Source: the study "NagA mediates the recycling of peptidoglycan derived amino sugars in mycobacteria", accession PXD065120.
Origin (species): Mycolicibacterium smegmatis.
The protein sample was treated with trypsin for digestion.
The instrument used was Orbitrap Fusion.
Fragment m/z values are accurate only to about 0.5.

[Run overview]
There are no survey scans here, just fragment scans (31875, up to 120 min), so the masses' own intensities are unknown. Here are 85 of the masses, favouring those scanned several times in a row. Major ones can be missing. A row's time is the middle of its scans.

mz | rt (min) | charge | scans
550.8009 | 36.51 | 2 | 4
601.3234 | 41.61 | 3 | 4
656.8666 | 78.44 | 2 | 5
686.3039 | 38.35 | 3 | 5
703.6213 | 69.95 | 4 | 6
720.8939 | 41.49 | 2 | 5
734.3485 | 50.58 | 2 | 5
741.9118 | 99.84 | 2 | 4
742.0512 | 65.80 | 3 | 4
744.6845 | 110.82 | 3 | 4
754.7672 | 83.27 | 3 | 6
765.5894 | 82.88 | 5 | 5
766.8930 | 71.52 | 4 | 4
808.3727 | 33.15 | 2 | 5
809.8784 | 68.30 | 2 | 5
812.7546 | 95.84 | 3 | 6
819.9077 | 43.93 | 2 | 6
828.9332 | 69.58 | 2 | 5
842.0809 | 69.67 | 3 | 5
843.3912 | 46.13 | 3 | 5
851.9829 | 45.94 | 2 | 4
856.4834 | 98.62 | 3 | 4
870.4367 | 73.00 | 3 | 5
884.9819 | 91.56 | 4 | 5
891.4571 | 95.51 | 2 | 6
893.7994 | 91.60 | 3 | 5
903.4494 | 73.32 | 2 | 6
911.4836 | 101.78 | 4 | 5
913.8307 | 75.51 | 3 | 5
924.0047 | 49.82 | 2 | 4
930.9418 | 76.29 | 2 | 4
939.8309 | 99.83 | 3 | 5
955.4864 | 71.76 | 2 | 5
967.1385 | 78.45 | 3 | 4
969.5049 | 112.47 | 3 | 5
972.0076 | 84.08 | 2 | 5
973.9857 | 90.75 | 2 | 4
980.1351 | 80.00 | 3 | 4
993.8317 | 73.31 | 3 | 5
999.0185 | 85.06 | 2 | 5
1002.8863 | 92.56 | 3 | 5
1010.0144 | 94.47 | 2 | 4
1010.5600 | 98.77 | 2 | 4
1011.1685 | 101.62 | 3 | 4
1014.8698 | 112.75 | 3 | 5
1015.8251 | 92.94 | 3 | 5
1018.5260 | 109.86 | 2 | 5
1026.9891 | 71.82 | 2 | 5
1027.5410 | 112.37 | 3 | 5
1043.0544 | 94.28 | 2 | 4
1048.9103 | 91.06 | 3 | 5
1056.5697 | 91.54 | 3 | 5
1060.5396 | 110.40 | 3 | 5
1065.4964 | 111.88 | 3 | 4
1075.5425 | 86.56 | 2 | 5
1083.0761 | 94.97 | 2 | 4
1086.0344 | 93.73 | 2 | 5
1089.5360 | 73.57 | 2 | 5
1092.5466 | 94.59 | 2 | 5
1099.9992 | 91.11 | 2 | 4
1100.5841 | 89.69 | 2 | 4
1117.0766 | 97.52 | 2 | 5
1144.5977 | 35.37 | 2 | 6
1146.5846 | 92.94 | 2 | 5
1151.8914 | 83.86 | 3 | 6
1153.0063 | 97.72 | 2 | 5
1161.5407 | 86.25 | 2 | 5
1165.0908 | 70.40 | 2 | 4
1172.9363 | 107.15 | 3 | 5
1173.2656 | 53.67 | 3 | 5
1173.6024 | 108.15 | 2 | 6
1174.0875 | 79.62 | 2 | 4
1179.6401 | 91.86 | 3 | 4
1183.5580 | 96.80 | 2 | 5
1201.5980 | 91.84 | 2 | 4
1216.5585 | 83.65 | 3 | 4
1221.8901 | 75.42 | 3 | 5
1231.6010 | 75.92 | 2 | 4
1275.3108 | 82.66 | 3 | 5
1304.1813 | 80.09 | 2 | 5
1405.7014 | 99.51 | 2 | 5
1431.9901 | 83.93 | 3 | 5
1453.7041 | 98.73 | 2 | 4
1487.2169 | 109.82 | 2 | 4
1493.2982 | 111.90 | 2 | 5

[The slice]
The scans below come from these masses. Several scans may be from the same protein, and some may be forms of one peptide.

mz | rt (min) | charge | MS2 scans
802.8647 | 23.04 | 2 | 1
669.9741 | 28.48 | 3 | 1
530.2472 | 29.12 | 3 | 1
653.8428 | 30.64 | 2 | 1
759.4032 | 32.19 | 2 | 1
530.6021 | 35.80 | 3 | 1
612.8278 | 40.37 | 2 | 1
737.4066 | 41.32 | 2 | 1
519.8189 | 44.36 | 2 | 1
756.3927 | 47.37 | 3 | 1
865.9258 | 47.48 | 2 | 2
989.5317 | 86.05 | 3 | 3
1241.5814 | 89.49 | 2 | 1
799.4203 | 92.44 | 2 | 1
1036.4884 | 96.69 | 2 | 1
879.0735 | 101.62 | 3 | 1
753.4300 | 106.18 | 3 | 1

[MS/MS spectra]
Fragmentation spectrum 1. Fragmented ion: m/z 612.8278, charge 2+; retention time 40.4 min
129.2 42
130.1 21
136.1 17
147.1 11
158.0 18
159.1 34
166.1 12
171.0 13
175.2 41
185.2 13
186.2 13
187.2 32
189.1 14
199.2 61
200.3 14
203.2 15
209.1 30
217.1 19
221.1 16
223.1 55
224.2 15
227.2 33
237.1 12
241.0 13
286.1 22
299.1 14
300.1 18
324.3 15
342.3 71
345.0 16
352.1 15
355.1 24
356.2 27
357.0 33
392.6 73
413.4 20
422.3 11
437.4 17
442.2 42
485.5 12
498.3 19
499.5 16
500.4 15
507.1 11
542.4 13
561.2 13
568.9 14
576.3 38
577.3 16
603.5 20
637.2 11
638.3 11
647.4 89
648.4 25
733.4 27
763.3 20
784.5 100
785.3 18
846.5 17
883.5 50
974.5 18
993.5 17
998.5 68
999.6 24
Peptide: LLDVHANTWR [confident]
Source protein: Protein translocase subunit SecA 2 (secA2, A0QYG9)
Identified fragments: 159.1 [imm(W)], 175.2 [y1], 199.2 [a2], 209.1 [b2-H2O], 227.2 [b2], 324.3 [b3-H2O or y5^2+], 342.3 [b3], 392.6 [y6^2+], 413.4 [a4], 442.2 [y7^2+], 576.3 [y4], 577.3 [y4 isotope], 647.4 [y5], 648.4 [y5 isotope], 763.3 [b7], 784.5 [y6], 785.3 [y6 isotope], 846.5 [b8-H2O], 883.5 [y7], 998.5 [y8], 999.6 [y8 isotope]

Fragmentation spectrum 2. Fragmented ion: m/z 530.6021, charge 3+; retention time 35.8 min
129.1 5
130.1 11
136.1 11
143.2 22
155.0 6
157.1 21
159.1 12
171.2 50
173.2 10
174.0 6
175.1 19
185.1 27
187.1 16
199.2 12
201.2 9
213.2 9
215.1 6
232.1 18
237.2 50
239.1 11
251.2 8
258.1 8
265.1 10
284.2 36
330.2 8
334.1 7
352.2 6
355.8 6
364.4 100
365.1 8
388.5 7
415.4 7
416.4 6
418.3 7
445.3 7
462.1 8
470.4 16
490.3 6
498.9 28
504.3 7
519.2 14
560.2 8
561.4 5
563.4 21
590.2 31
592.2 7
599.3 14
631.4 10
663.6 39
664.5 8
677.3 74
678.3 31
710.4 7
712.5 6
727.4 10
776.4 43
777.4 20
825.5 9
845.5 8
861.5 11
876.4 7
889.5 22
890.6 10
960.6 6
Peptide: TYSIGEPDPEVARR [confident]
Source protein: Dipeptidase pepE (pepE, I7GCC9)
Identified fragments: 136.1 [imm(Y)], 157.1 [y1-H2O], 175.1 [y1], 237.2 [a2], 251.2 [y4^2+], 265.1 [b2], 334.1 [b3-H2O], 352.2 [b3], 364.4 [y6^2+], 470.4 [y8^2+], 504.3 [b5-H2O], 563.4 [y10^2+], 663.6 [y12^2+], 710.4 [y6-NH3], 727.4 [y6]

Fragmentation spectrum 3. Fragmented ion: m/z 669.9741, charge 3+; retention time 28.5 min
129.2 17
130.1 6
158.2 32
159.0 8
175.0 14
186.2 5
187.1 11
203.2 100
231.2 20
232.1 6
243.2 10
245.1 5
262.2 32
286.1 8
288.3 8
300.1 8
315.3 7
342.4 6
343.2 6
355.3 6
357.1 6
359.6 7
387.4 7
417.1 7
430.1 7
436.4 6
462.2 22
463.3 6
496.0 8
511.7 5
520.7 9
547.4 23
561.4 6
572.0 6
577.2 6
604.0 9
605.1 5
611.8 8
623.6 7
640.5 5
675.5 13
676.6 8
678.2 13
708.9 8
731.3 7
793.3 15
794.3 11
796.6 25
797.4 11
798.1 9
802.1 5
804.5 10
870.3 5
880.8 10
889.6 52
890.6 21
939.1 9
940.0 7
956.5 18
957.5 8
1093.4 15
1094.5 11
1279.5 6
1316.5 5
Peptide: MVGELEAGKHYDTDAESR [confident]
Source protein: Protein translocase subunit SecA 2 (secA2, A0QYG9)
Identified fragments: 158.2 [y1-NH3], 175.0 [y1], 203.2 [a2], 231.2 [b2], 245.1 [y2-NH3], 262.2 [y2], 288.3 [b3], 417.1 [b4], 462.2 [y4], 463.3 [y4 isotope], 547.4 [y9^2+], 577.2 [y5], 675.5 [y12^2+], 678.2 [y6], 793.3 [y7], 796.6 [y14^2+], 889.6 [y16^2+], 939.1 [y17^2+], 956.5 [y8], 957.5 [y8 isotope], 1093.4 [y9], 1094.5 [y9 isotope]

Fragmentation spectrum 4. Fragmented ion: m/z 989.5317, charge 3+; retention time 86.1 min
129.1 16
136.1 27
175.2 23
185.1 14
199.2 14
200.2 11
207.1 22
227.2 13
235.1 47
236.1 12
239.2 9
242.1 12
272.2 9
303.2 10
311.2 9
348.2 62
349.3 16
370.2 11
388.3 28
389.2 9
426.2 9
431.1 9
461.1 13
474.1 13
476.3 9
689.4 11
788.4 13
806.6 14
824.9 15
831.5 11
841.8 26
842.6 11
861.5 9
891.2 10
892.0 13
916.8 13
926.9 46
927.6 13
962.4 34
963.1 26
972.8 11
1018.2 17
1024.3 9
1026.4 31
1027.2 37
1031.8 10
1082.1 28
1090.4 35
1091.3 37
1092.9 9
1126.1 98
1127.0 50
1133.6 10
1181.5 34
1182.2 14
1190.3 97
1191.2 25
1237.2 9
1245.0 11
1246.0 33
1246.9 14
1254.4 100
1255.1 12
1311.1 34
Peptide: YALLQQAQQAAVAAVRPGVTAEQVDAAAR [fairly confident]
Source protein: Dipeptidase pepE (pepE, I7GCC9)
Identified fragments: 136.1 [imm(Y)], 175.2 [y1], 207.1 [a2], 235.1 [b2], 348.2 [b3], 388.3 [y4], 389.2 [y4 isotope], 461.1 [b4], 689.4 [a6], 788.4 [b7], 841.8 [y17^2+ or b16^2+], 891.2 [y18^2+], 926.9 [y19^2+], 962.4 [y20^2+], 1026.4 [y21^2+], 1031.8 [y10], 1090.4 [y22^2+]

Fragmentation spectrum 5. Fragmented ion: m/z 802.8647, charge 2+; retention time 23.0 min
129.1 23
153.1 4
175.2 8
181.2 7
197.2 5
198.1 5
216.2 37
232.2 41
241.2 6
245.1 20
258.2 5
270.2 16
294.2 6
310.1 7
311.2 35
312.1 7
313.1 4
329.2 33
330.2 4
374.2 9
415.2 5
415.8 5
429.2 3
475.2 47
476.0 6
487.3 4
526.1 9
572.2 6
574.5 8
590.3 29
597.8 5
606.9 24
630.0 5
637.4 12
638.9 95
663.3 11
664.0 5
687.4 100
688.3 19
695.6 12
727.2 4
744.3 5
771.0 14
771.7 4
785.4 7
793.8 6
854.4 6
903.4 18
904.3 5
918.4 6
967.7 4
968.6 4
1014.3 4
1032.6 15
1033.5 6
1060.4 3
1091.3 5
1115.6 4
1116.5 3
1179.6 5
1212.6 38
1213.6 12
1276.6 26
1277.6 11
Peptide: SKLPM[+15.9949]ETDPDAGDGR [confident]
Source protein: Protein translocase subunit SecA 2 (secA2, A0QYG9)
Identified fragments: 175.2 [y1], 216.2 [b2], 232.2 [y2], 311.2 [b3-H2O], 329.2 [b3], 475.2 [y5], 476.0 [y5 isotope], 572.2 [y6-H2O], 590.3 [y6], 638.9 [y12^2+], 687.4 [y7], 688.3 [y7 isotope], 695.6 [y13^2+], 903.4 [y9], 904.3 [y9 isotope], 918.4 [b8], 1032.6 [y10], 1033.5 [y10 isotope], 1179.6 [y11], 1276.6 [y12], 1277.6 [y12 isotope]

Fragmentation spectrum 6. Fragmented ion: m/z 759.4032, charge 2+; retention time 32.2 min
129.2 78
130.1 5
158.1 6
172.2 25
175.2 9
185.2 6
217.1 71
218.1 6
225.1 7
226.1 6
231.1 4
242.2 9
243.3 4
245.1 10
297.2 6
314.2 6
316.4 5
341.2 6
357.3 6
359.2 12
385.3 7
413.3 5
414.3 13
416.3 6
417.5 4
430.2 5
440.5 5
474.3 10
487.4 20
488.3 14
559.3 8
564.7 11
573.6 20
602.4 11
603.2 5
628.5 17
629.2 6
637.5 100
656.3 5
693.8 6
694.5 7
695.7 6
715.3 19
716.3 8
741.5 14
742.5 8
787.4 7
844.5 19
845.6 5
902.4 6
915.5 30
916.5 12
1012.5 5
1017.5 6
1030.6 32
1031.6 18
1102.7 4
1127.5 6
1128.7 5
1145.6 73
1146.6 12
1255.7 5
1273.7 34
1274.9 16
Peptide: MIKDDAEIDALRK [confident]
Source protein: Dipeptidase pepE (pepE, I7GCC9)
Identified fragments: 129.2 [y1-H2O], 217.1 [a2], 245.1 [b2], 416.3 [y3], 487.4 [y4], 488.3 [b4], 573.6 [y10^2+], 602.4 [y5], 628.5 [y11-H2O^2+], 637.5 [y11^2+], 656.3 [b6-H2O], 693.8 [y12^2+], 844.5 [y7], 845.6 [y7 isotope], 915.5 [y8], 916.5 [b8], 1012.5 [y9-H2O], 1030.6 [y9], 1031.6 [y9 isotope], 1102.7 [b10], 1127.5 [y10-H2O], 1145.6 [y10], 1146.6 [y10 isotope], 1255.7 [y11-H2O], 1273.7 [y11], 1274.9 [y11 isotope]

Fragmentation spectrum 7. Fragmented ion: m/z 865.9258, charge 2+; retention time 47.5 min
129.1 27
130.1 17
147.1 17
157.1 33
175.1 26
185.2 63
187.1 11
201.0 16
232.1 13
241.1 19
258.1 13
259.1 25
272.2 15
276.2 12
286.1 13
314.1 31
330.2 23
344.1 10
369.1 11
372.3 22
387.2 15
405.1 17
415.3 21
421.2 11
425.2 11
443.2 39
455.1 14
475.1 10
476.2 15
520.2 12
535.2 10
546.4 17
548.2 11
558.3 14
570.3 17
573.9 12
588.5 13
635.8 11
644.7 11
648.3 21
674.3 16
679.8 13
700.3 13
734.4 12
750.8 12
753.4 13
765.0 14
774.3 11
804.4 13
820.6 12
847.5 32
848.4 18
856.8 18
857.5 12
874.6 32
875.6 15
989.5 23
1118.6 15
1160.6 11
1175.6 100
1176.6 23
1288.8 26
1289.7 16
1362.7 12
Peptide: LAEELGEDAEERLEK [confident]
Source protein: Protein translocase subunit SecA 2 (secA2, A0QYG9)
Identified fragments: 129.1 [y1-H2O], 147.1 [y1], 157.1 [a2], 185.2 [b2], 276.2 [y2], 286.1 [a3], 314.1 [b3], 372.3 [y3-NH3], 415.3 [a4], 425.2 [b4-H2O], 443.2 [b4], 588.5 [y10^2+], 674.3 [y5], 856.8 [prec-H2O^2+], 874.6 [y7], 875.6 [y7 isotope], 989.5 [y8], 1118.6 [y9], 1175.6 [y10], 1176.6 [y10 isotope], 1288.8 [y11], 1289.7 [y11 isotope]

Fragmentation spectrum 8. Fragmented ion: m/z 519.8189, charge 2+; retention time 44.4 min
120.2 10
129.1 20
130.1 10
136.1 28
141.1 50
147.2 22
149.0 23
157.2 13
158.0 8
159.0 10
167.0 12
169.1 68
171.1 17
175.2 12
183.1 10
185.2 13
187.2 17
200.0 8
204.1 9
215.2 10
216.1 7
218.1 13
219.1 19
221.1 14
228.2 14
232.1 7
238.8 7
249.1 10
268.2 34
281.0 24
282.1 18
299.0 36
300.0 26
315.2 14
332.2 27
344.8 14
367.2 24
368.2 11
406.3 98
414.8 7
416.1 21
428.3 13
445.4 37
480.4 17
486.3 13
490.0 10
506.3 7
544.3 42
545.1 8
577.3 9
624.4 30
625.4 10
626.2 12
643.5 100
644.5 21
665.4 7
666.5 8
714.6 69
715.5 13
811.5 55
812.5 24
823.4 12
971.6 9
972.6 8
Peptide: AGVPAVVLNAK [confident]
Source protein: Protein translocase subunit SecA 2 (secA2, A0QYG9)
Identified fragments: 129.1 [b2], 147.2 [y1], 218.1 [y2], 228.2 [b3], 315.2 [y3-NH3], 332.2 [y3], 406.3 [y8^2+], 428.3 [y4-NH3], 445.4 [y4], 544.3 [y5], 545.1 [y5 isotope], 643.5 [y6], 644.5 [y6 isotope], 714.6 [y7], 715.5 [y7 isotope], 811.5 [y8], 812.5 [y8 isotope]

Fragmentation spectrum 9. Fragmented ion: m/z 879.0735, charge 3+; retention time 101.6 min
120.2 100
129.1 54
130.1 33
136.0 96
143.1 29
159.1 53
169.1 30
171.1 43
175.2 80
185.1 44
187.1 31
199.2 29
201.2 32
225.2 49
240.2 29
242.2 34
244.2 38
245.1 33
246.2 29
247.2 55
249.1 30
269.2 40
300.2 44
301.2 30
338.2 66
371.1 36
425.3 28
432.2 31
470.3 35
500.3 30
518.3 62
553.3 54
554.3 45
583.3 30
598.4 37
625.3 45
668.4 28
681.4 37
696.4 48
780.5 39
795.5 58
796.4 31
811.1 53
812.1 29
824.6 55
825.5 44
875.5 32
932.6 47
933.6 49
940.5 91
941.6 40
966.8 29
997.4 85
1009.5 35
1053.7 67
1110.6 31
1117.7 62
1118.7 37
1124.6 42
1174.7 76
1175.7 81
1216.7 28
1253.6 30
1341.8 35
Peptide: QGDPGSSVFFSSWEDDVVAAHLER [fairly confident]
Source protein: Protein translocase subunit SecA 2 (secA2, A0QYG9)
Identified fragments: 120.2 [imm(F)], 159.1 [imm(W)], 175.2 [y1], 554.3 [y4], 625.3 [y5], 696.4 [y6], 795.5 [y7], 796.4 [y7 isotope], 875.5 [b9], 1009.5 [y9], 1124.6 [y10], 1216.7 [y22-H2O^2+], 1253.6 [y11]

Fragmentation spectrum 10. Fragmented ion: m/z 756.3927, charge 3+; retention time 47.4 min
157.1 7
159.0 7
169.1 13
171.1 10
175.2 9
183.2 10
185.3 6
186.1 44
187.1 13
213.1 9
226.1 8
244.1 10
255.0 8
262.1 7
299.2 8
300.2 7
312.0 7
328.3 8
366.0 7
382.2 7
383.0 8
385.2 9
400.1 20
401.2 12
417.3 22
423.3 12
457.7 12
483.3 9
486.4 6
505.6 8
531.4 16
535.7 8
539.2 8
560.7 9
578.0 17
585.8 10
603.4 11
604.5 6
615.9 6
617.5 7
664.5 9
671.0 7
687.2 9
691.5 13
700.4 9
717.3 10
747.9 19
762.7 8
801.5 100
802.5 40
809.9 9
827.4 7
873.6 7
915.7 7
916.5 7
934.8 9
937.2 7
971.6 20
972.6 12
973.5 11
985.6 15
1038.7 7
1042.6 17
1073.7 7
Peptide: LERAC[+57.0215]LVAC[+57.0215]GVTTGVGTAIYR [fairly confident]
Source protein: alcohol dehydrogenase (adhD, I7G4I0)
Identified fragments: 157.1 [y1-H2O], 175.2 [y1], 226.1 [y3^2+ or b2-NH3], 382.2 [b3-NH3], 873.6 [b17^2+], 934.8 [y18^2+], 1073.7 [b9]

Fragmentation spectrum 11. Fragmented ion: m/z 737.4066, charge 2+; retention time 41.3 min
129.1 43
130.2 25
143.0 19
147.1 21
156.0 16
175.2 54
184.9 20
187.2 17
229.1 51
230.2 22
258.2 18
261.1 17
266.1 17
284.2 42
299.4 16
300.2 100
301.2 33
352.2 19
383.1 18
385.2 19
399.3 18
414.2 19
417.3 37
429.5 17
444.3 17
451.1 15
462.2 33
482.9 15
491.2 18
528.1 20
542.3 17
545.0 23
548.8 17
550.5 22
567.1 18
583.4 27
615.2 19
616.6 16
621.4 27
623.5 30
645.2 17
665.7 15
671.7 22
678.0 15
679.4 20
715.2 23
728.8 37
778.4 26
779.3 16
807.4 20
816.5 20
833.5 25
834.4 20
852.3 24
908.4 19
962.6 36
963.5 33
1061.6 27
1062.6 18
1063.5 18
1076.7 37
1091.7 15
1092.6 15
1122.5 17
Peptide: IDAIVEHIAEVHK [confident]
Source protein: Protein translocase subunit SecA 2 (secA2, A0QYG9)
Identified fragments: 129.1 [y1-H2O], 147.1 [y1], 229.1 [b2], 266.1 [y2-H2O], 284.2 [y2], 300.2 [b3], 417.3 [y7^2+], 583.4 [y5], 623.5 [y11^2+ or b6-H2O], 679.4 [y6-NH3], 728.8 [prec-H2O^2+], 778.4 [b7], 779.3 [b7 isotope], 816.5 [y7-NH3], 833.5 [y7], 962.6 [y8], 1061.6 [y9], 1062.6 [y9 isotope], 1091.7 [b10]

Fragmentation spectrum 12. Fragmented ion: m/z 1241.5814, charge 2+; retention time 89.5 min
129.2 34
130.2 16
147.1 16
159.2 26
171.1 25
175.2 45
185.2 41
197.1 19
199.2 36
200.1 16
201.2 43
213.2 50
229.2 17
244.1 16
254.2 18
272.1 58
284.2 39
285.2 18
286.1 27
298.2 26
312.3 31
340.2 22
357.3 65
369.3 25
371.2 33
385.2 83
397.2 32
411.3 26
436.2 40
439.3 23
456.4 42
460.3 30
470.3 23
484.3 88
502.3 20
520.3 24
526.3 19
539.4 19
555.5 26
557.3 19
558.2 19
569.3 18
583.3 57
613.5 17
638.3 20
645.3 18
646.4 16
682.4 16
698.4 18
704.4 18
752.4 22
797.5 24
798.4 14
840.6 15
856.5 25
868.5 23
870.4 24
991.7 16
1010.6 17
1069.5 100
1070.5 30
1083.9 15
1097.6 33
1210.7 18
Peptide: VGDIVVVDIGGPYEPGYNSDC[+57.0215]TR [confident]
Source protein: Dipeptidase pepE (pepE, I7GCC9)
Identified fragments: 129.2 [a2], 175.2 [y1], 244.1 [a3], 254.2 [b3-H2O], 272.1 [b3], 357.3 [a4], 385.2 [b4], 436.2 [y3], 456.4 [a5], 484.3 [b5], 555.5 [a6], 583.3 [b6], 638.3 [y5], 682.4 [b7], 752.4 [y6], 797.5 [b8], 798.4 [b8 isotope], 1069.5 [y9], 1070.5 [y9 isotope]

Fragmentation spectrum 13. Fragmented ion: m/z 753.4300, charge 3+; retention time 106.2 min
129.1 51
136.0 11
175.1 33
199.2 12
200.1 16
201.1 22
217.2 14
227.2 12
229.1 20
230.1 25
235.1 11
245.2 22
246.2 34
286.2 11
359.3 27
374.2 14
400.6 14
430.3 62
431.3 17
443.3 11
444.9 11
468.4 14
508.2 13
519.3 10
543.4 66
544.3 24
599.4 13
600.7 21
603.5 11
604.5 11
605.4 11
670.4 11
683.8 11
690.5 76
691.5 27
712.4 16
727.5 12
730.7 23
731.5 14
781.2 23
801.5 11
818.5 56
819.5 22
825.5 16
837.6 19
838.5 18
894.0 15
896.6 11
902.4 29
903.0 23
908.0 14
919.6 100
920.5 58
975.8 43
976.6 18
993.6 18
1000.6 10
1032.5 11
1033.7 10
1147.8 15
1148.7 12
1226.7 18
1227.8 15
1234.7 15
Peptide: LLKLEDLAGASDITQFLAIAR [confident]
Source protein: Protein translocase subunit SecA 2 (secA2, A0QYG9)
Identified fragments: 175.1 [y1], 199.2 [a2], 227.2 [b2], 229.1 [y2-NH3], 246.2 [y2], 359.3 [y3], 430.3 [y4], 431.3 [y4 isotope], 468.4 [b4], 543.4 [y5], 544.3 [y5 isotope], 670.4 [b13^2+], 690.5 [y6], 691.5 [y6 isotope], 801.5 [y7-NH3], 818.5 [y7], 819.5 [y7 isotope], 825.5 [b7], 896.6 [b8], 919.6 [y8], 920.5 [y8 isotope], 1032.5 [y9], 1147.8 [y10], 1148.7 [y10 isotope], 1226.7 [b12], 1227.8 [b12 isotope], 1234.7 [y11]

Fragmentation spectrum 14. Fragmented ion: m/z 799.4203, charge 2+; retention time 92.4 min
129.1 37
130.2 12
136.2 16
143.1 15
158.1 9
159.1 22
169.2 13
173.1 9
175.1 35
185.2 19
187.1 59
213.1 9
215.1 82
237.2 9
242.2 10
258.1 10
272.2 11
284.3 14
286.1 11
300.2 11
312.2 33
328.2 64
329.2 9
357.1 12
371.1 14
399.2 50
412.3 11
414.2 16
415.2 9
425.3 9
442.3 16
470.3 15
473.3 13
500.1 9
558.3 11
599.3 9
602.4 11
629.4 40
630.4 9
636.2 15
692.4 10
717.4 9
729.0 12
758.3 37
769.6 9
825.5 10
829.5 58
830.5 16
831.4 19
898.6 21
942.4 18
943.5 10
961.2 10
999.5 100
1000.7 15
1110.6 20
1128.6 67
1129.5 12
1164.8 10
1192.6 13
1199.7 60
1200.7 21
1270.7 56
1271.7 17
Peptide: DVLAAEGLAEAFVHR [confident]
Source protein: Dipeptidase pepE (pepE, I7GCC9)
Identified fragments: 158.1 [y1-NH3], 175.1 [y1], 187.1 [a2], 215.1 [b2], 300.2 [a3], 312.2 [y2], 328.2 [b3], 371.1 [a4], 399.2 [b4], 442.3 [a5], 470.3 [b5], 558.3 [y4], 599.3 [b6], 629.4 [y5], 630.4 [y5 isotope], 692.4 [y13^2+], 758.3 [y6], 829.5 [y7], 830.5 [y7 isotope], 942.4 [y8], 943.5 [y8 isotope], 999.5 [y9], 1000.7 [y9 isotope], 1110.6 [y10-H2O], 1128.6 [y10], 1129.5 [y10 isotope], 1199.7 [y11], 1200.7 [y11 isotope], 1270.7 [y12], 1271.7 [y12 isotope]

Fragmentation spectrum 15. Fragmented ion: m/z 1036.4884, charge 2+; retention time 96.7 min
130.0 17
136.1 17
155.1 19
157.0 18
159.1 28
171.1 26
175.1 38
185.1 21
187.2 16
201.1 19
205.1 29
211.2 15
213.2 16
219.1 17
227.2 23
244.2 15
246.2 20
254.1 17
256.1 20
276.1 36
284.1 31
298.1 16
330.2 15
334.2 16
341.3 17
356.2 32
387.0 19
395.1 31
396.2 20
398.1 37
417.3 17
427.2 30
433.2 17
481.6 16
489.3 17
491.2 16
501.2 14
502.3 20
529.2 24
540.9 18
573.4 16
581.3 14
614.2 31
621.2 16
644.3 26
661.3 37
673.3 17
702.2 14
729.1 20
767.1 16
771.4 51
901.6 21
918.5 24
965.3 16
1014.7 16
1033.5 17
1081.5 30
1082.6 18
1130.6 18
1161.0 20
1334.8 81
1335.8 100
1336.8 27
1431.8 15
Peptide: GM[+15.9949]AFSVEPGVYFPGQWGAR [confident]
Source protein: Dipeptidase pepE (pepE, I7GCC9)
Identified fragments: 136.1 [imm(Y)], 157.0 [y1-H2O], 159.1 [imm(W)], 175.1 [y1], 205.1 [b2], 246.2 [y2], 276.1 [b3], 395.1 [a4], 489.3 [y4], 581.3 [a6], 771.4 [y7], 918.5 [y8], 1081.5 [y9], 1082.6 [y9 isotope], 1334.8 [y12]

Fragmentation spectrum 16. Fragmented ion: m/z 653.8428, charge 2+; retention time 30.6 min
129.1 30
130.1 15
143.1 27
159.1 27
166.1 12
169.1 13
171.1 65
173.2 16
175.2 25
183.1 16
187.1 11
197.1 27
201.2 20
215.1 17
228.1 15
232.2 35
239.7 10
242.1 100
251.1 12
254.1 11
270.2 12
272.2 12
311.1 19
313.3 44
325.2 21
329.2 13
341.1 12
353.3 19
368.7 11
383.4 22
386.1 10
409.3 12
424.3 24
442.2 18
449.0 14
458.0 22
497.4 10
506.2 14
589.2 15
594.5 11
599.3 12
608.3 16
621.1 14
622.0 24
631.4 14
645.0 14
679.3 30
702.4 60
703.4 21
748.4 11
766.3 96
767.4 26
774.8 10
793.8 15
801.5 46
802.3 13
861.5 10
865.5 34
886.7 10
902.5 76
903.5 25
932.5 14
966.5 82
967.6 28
Peptide: LGAVTVSTQM[+15.9949]AGR [confident]
Source protein: Protein translocase subunit SecA 2 (secA2, A0QYG9)
Identified fragments: 143.1 [a2], 171.1 [b2], 175.2 [y1], 232.2 [y2], 242.1 [b3], 341.1 [b4], 424.3 [b5-H2O], 442.2 [b5], 645.0 [prec-H2O^2+], 679.3 [y6], 748.4 [y7-H2O], 766.3 [y7], 767.4 [y7 isotope], 865.5 [y8], 966.5 [y9], 967.6 [y9 isotope]

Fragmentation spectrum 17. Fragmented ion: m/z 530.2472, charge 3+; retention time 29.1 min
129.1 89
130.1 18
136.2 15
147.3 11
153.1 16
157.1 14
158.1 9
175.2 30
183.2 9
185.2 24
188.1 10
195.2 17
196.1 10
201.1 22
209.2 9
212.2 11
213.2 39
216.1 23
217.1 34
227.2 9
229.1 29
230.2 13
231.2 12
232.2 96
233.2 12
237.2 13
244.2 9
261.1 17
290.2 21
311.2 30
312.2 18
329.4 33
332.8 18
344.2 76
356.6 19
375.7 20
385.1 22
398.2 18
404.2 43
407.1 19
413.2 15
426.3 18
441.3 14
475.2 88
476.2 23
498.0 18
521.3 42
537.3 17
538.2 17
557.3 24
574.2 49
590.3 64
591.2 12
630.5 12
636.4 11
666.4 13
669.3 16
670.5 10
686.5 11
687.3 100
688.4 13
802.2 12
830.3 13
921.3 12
Relative to scan 5, the neutral mass is about 16.00 Da lighter. Recurring here: that scan's b2, b3, y1, y2, y5 and y6.
Peptide: SKLPMETDPDAGDGR [confident]
Source protein: Protein translocase subunit SecA 2 (secA2, A0QYG9)
Identified fragments: 157.1 [y1-H2O], 175.2 [y1], 188.1 [a2], 216.1 [b2], 232.2 [y2], 311.2 [b3-H2O], 329.4 [b3], 344.2 [y7^2+], 404.2 [y4], 426.3 [b4], 475.2 [y5], 476.2 [y5 isotope], 557.3 [b5], 590.3 [y6], 591.2 [y6 isotope], 669.3 [b6-NH3 or y7-H2O], 687.3 [y7 or y13^2+], 802.2 [y8]

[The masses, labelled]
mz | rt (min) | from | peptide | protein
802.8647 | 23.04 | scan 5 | SKLPM[+15.9949]ETDPDAGDGR | secA2
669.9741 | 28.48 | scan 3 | MVGELEAGKHYDTDAESR | secA2
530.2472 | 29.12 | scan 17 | SKLPMETDPDAGDGR | secA2
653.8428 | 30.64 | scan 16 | LGAVTVSTQM[+15.9949]AGR | secA2
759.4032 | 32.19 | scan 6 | MIKDDAEIDALRK | pepE
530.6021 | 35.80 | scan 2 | TYSIGEPDPEVARR | pepE
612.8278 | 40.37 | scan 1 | LLDVHANTWR | secA2
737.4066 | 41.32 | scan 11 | IDAIVEHIAEVHK | secA2
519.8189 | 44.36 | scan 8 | AGVPAVVLNAK | secA2
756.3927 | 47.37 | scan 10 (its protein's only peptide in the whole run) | LERAC[+57.0215]LVAC[+57.0215]GVTTGVGTAIYR | adhD (rests on one peptide)
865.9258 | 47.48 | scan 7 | LAEELGEDAEERLEK | secA2
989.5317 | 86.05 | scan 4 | YALLQQAQQAAVAAVRPGVTAEQVDAAAR | pepE
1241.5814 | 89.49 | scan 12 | VGDIVVVDIGGPYEPGYNSDC[+57.0215]TR | pepE
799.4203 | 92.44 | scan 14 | DVLAAEGLAEAFVHR | pepE
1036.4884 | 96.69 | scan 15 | GM[+15.9949]AFSVEPGVYFPGQWGAR | pepE
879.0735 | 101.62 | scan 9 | QGDPGSSVFFSSWEDDVVAAHLER | secA2
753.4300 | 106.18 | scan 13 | LLKLEDLAGASDITQFLAIAR | secA2

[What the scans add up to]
- Scans 1, 3, 5, 7, 8, 9, 11, 13, 16 and 17: 9 peptides of Protein translocase subunit SecA 2 (secA2, A0QYG9). These scans cover residues 59-79, 248-265, 424-436, 461-471, 486-498, 549-587, 608-617 and 657-671 of its 784 residues.
- Scans 2, 4, 6, 12, 14 and 15: 6 peptides of Dipeptidase pepE (pepE, I7GCC9). These scans cover residues 145-157, 223-303 and 329-347 of its 375 residues.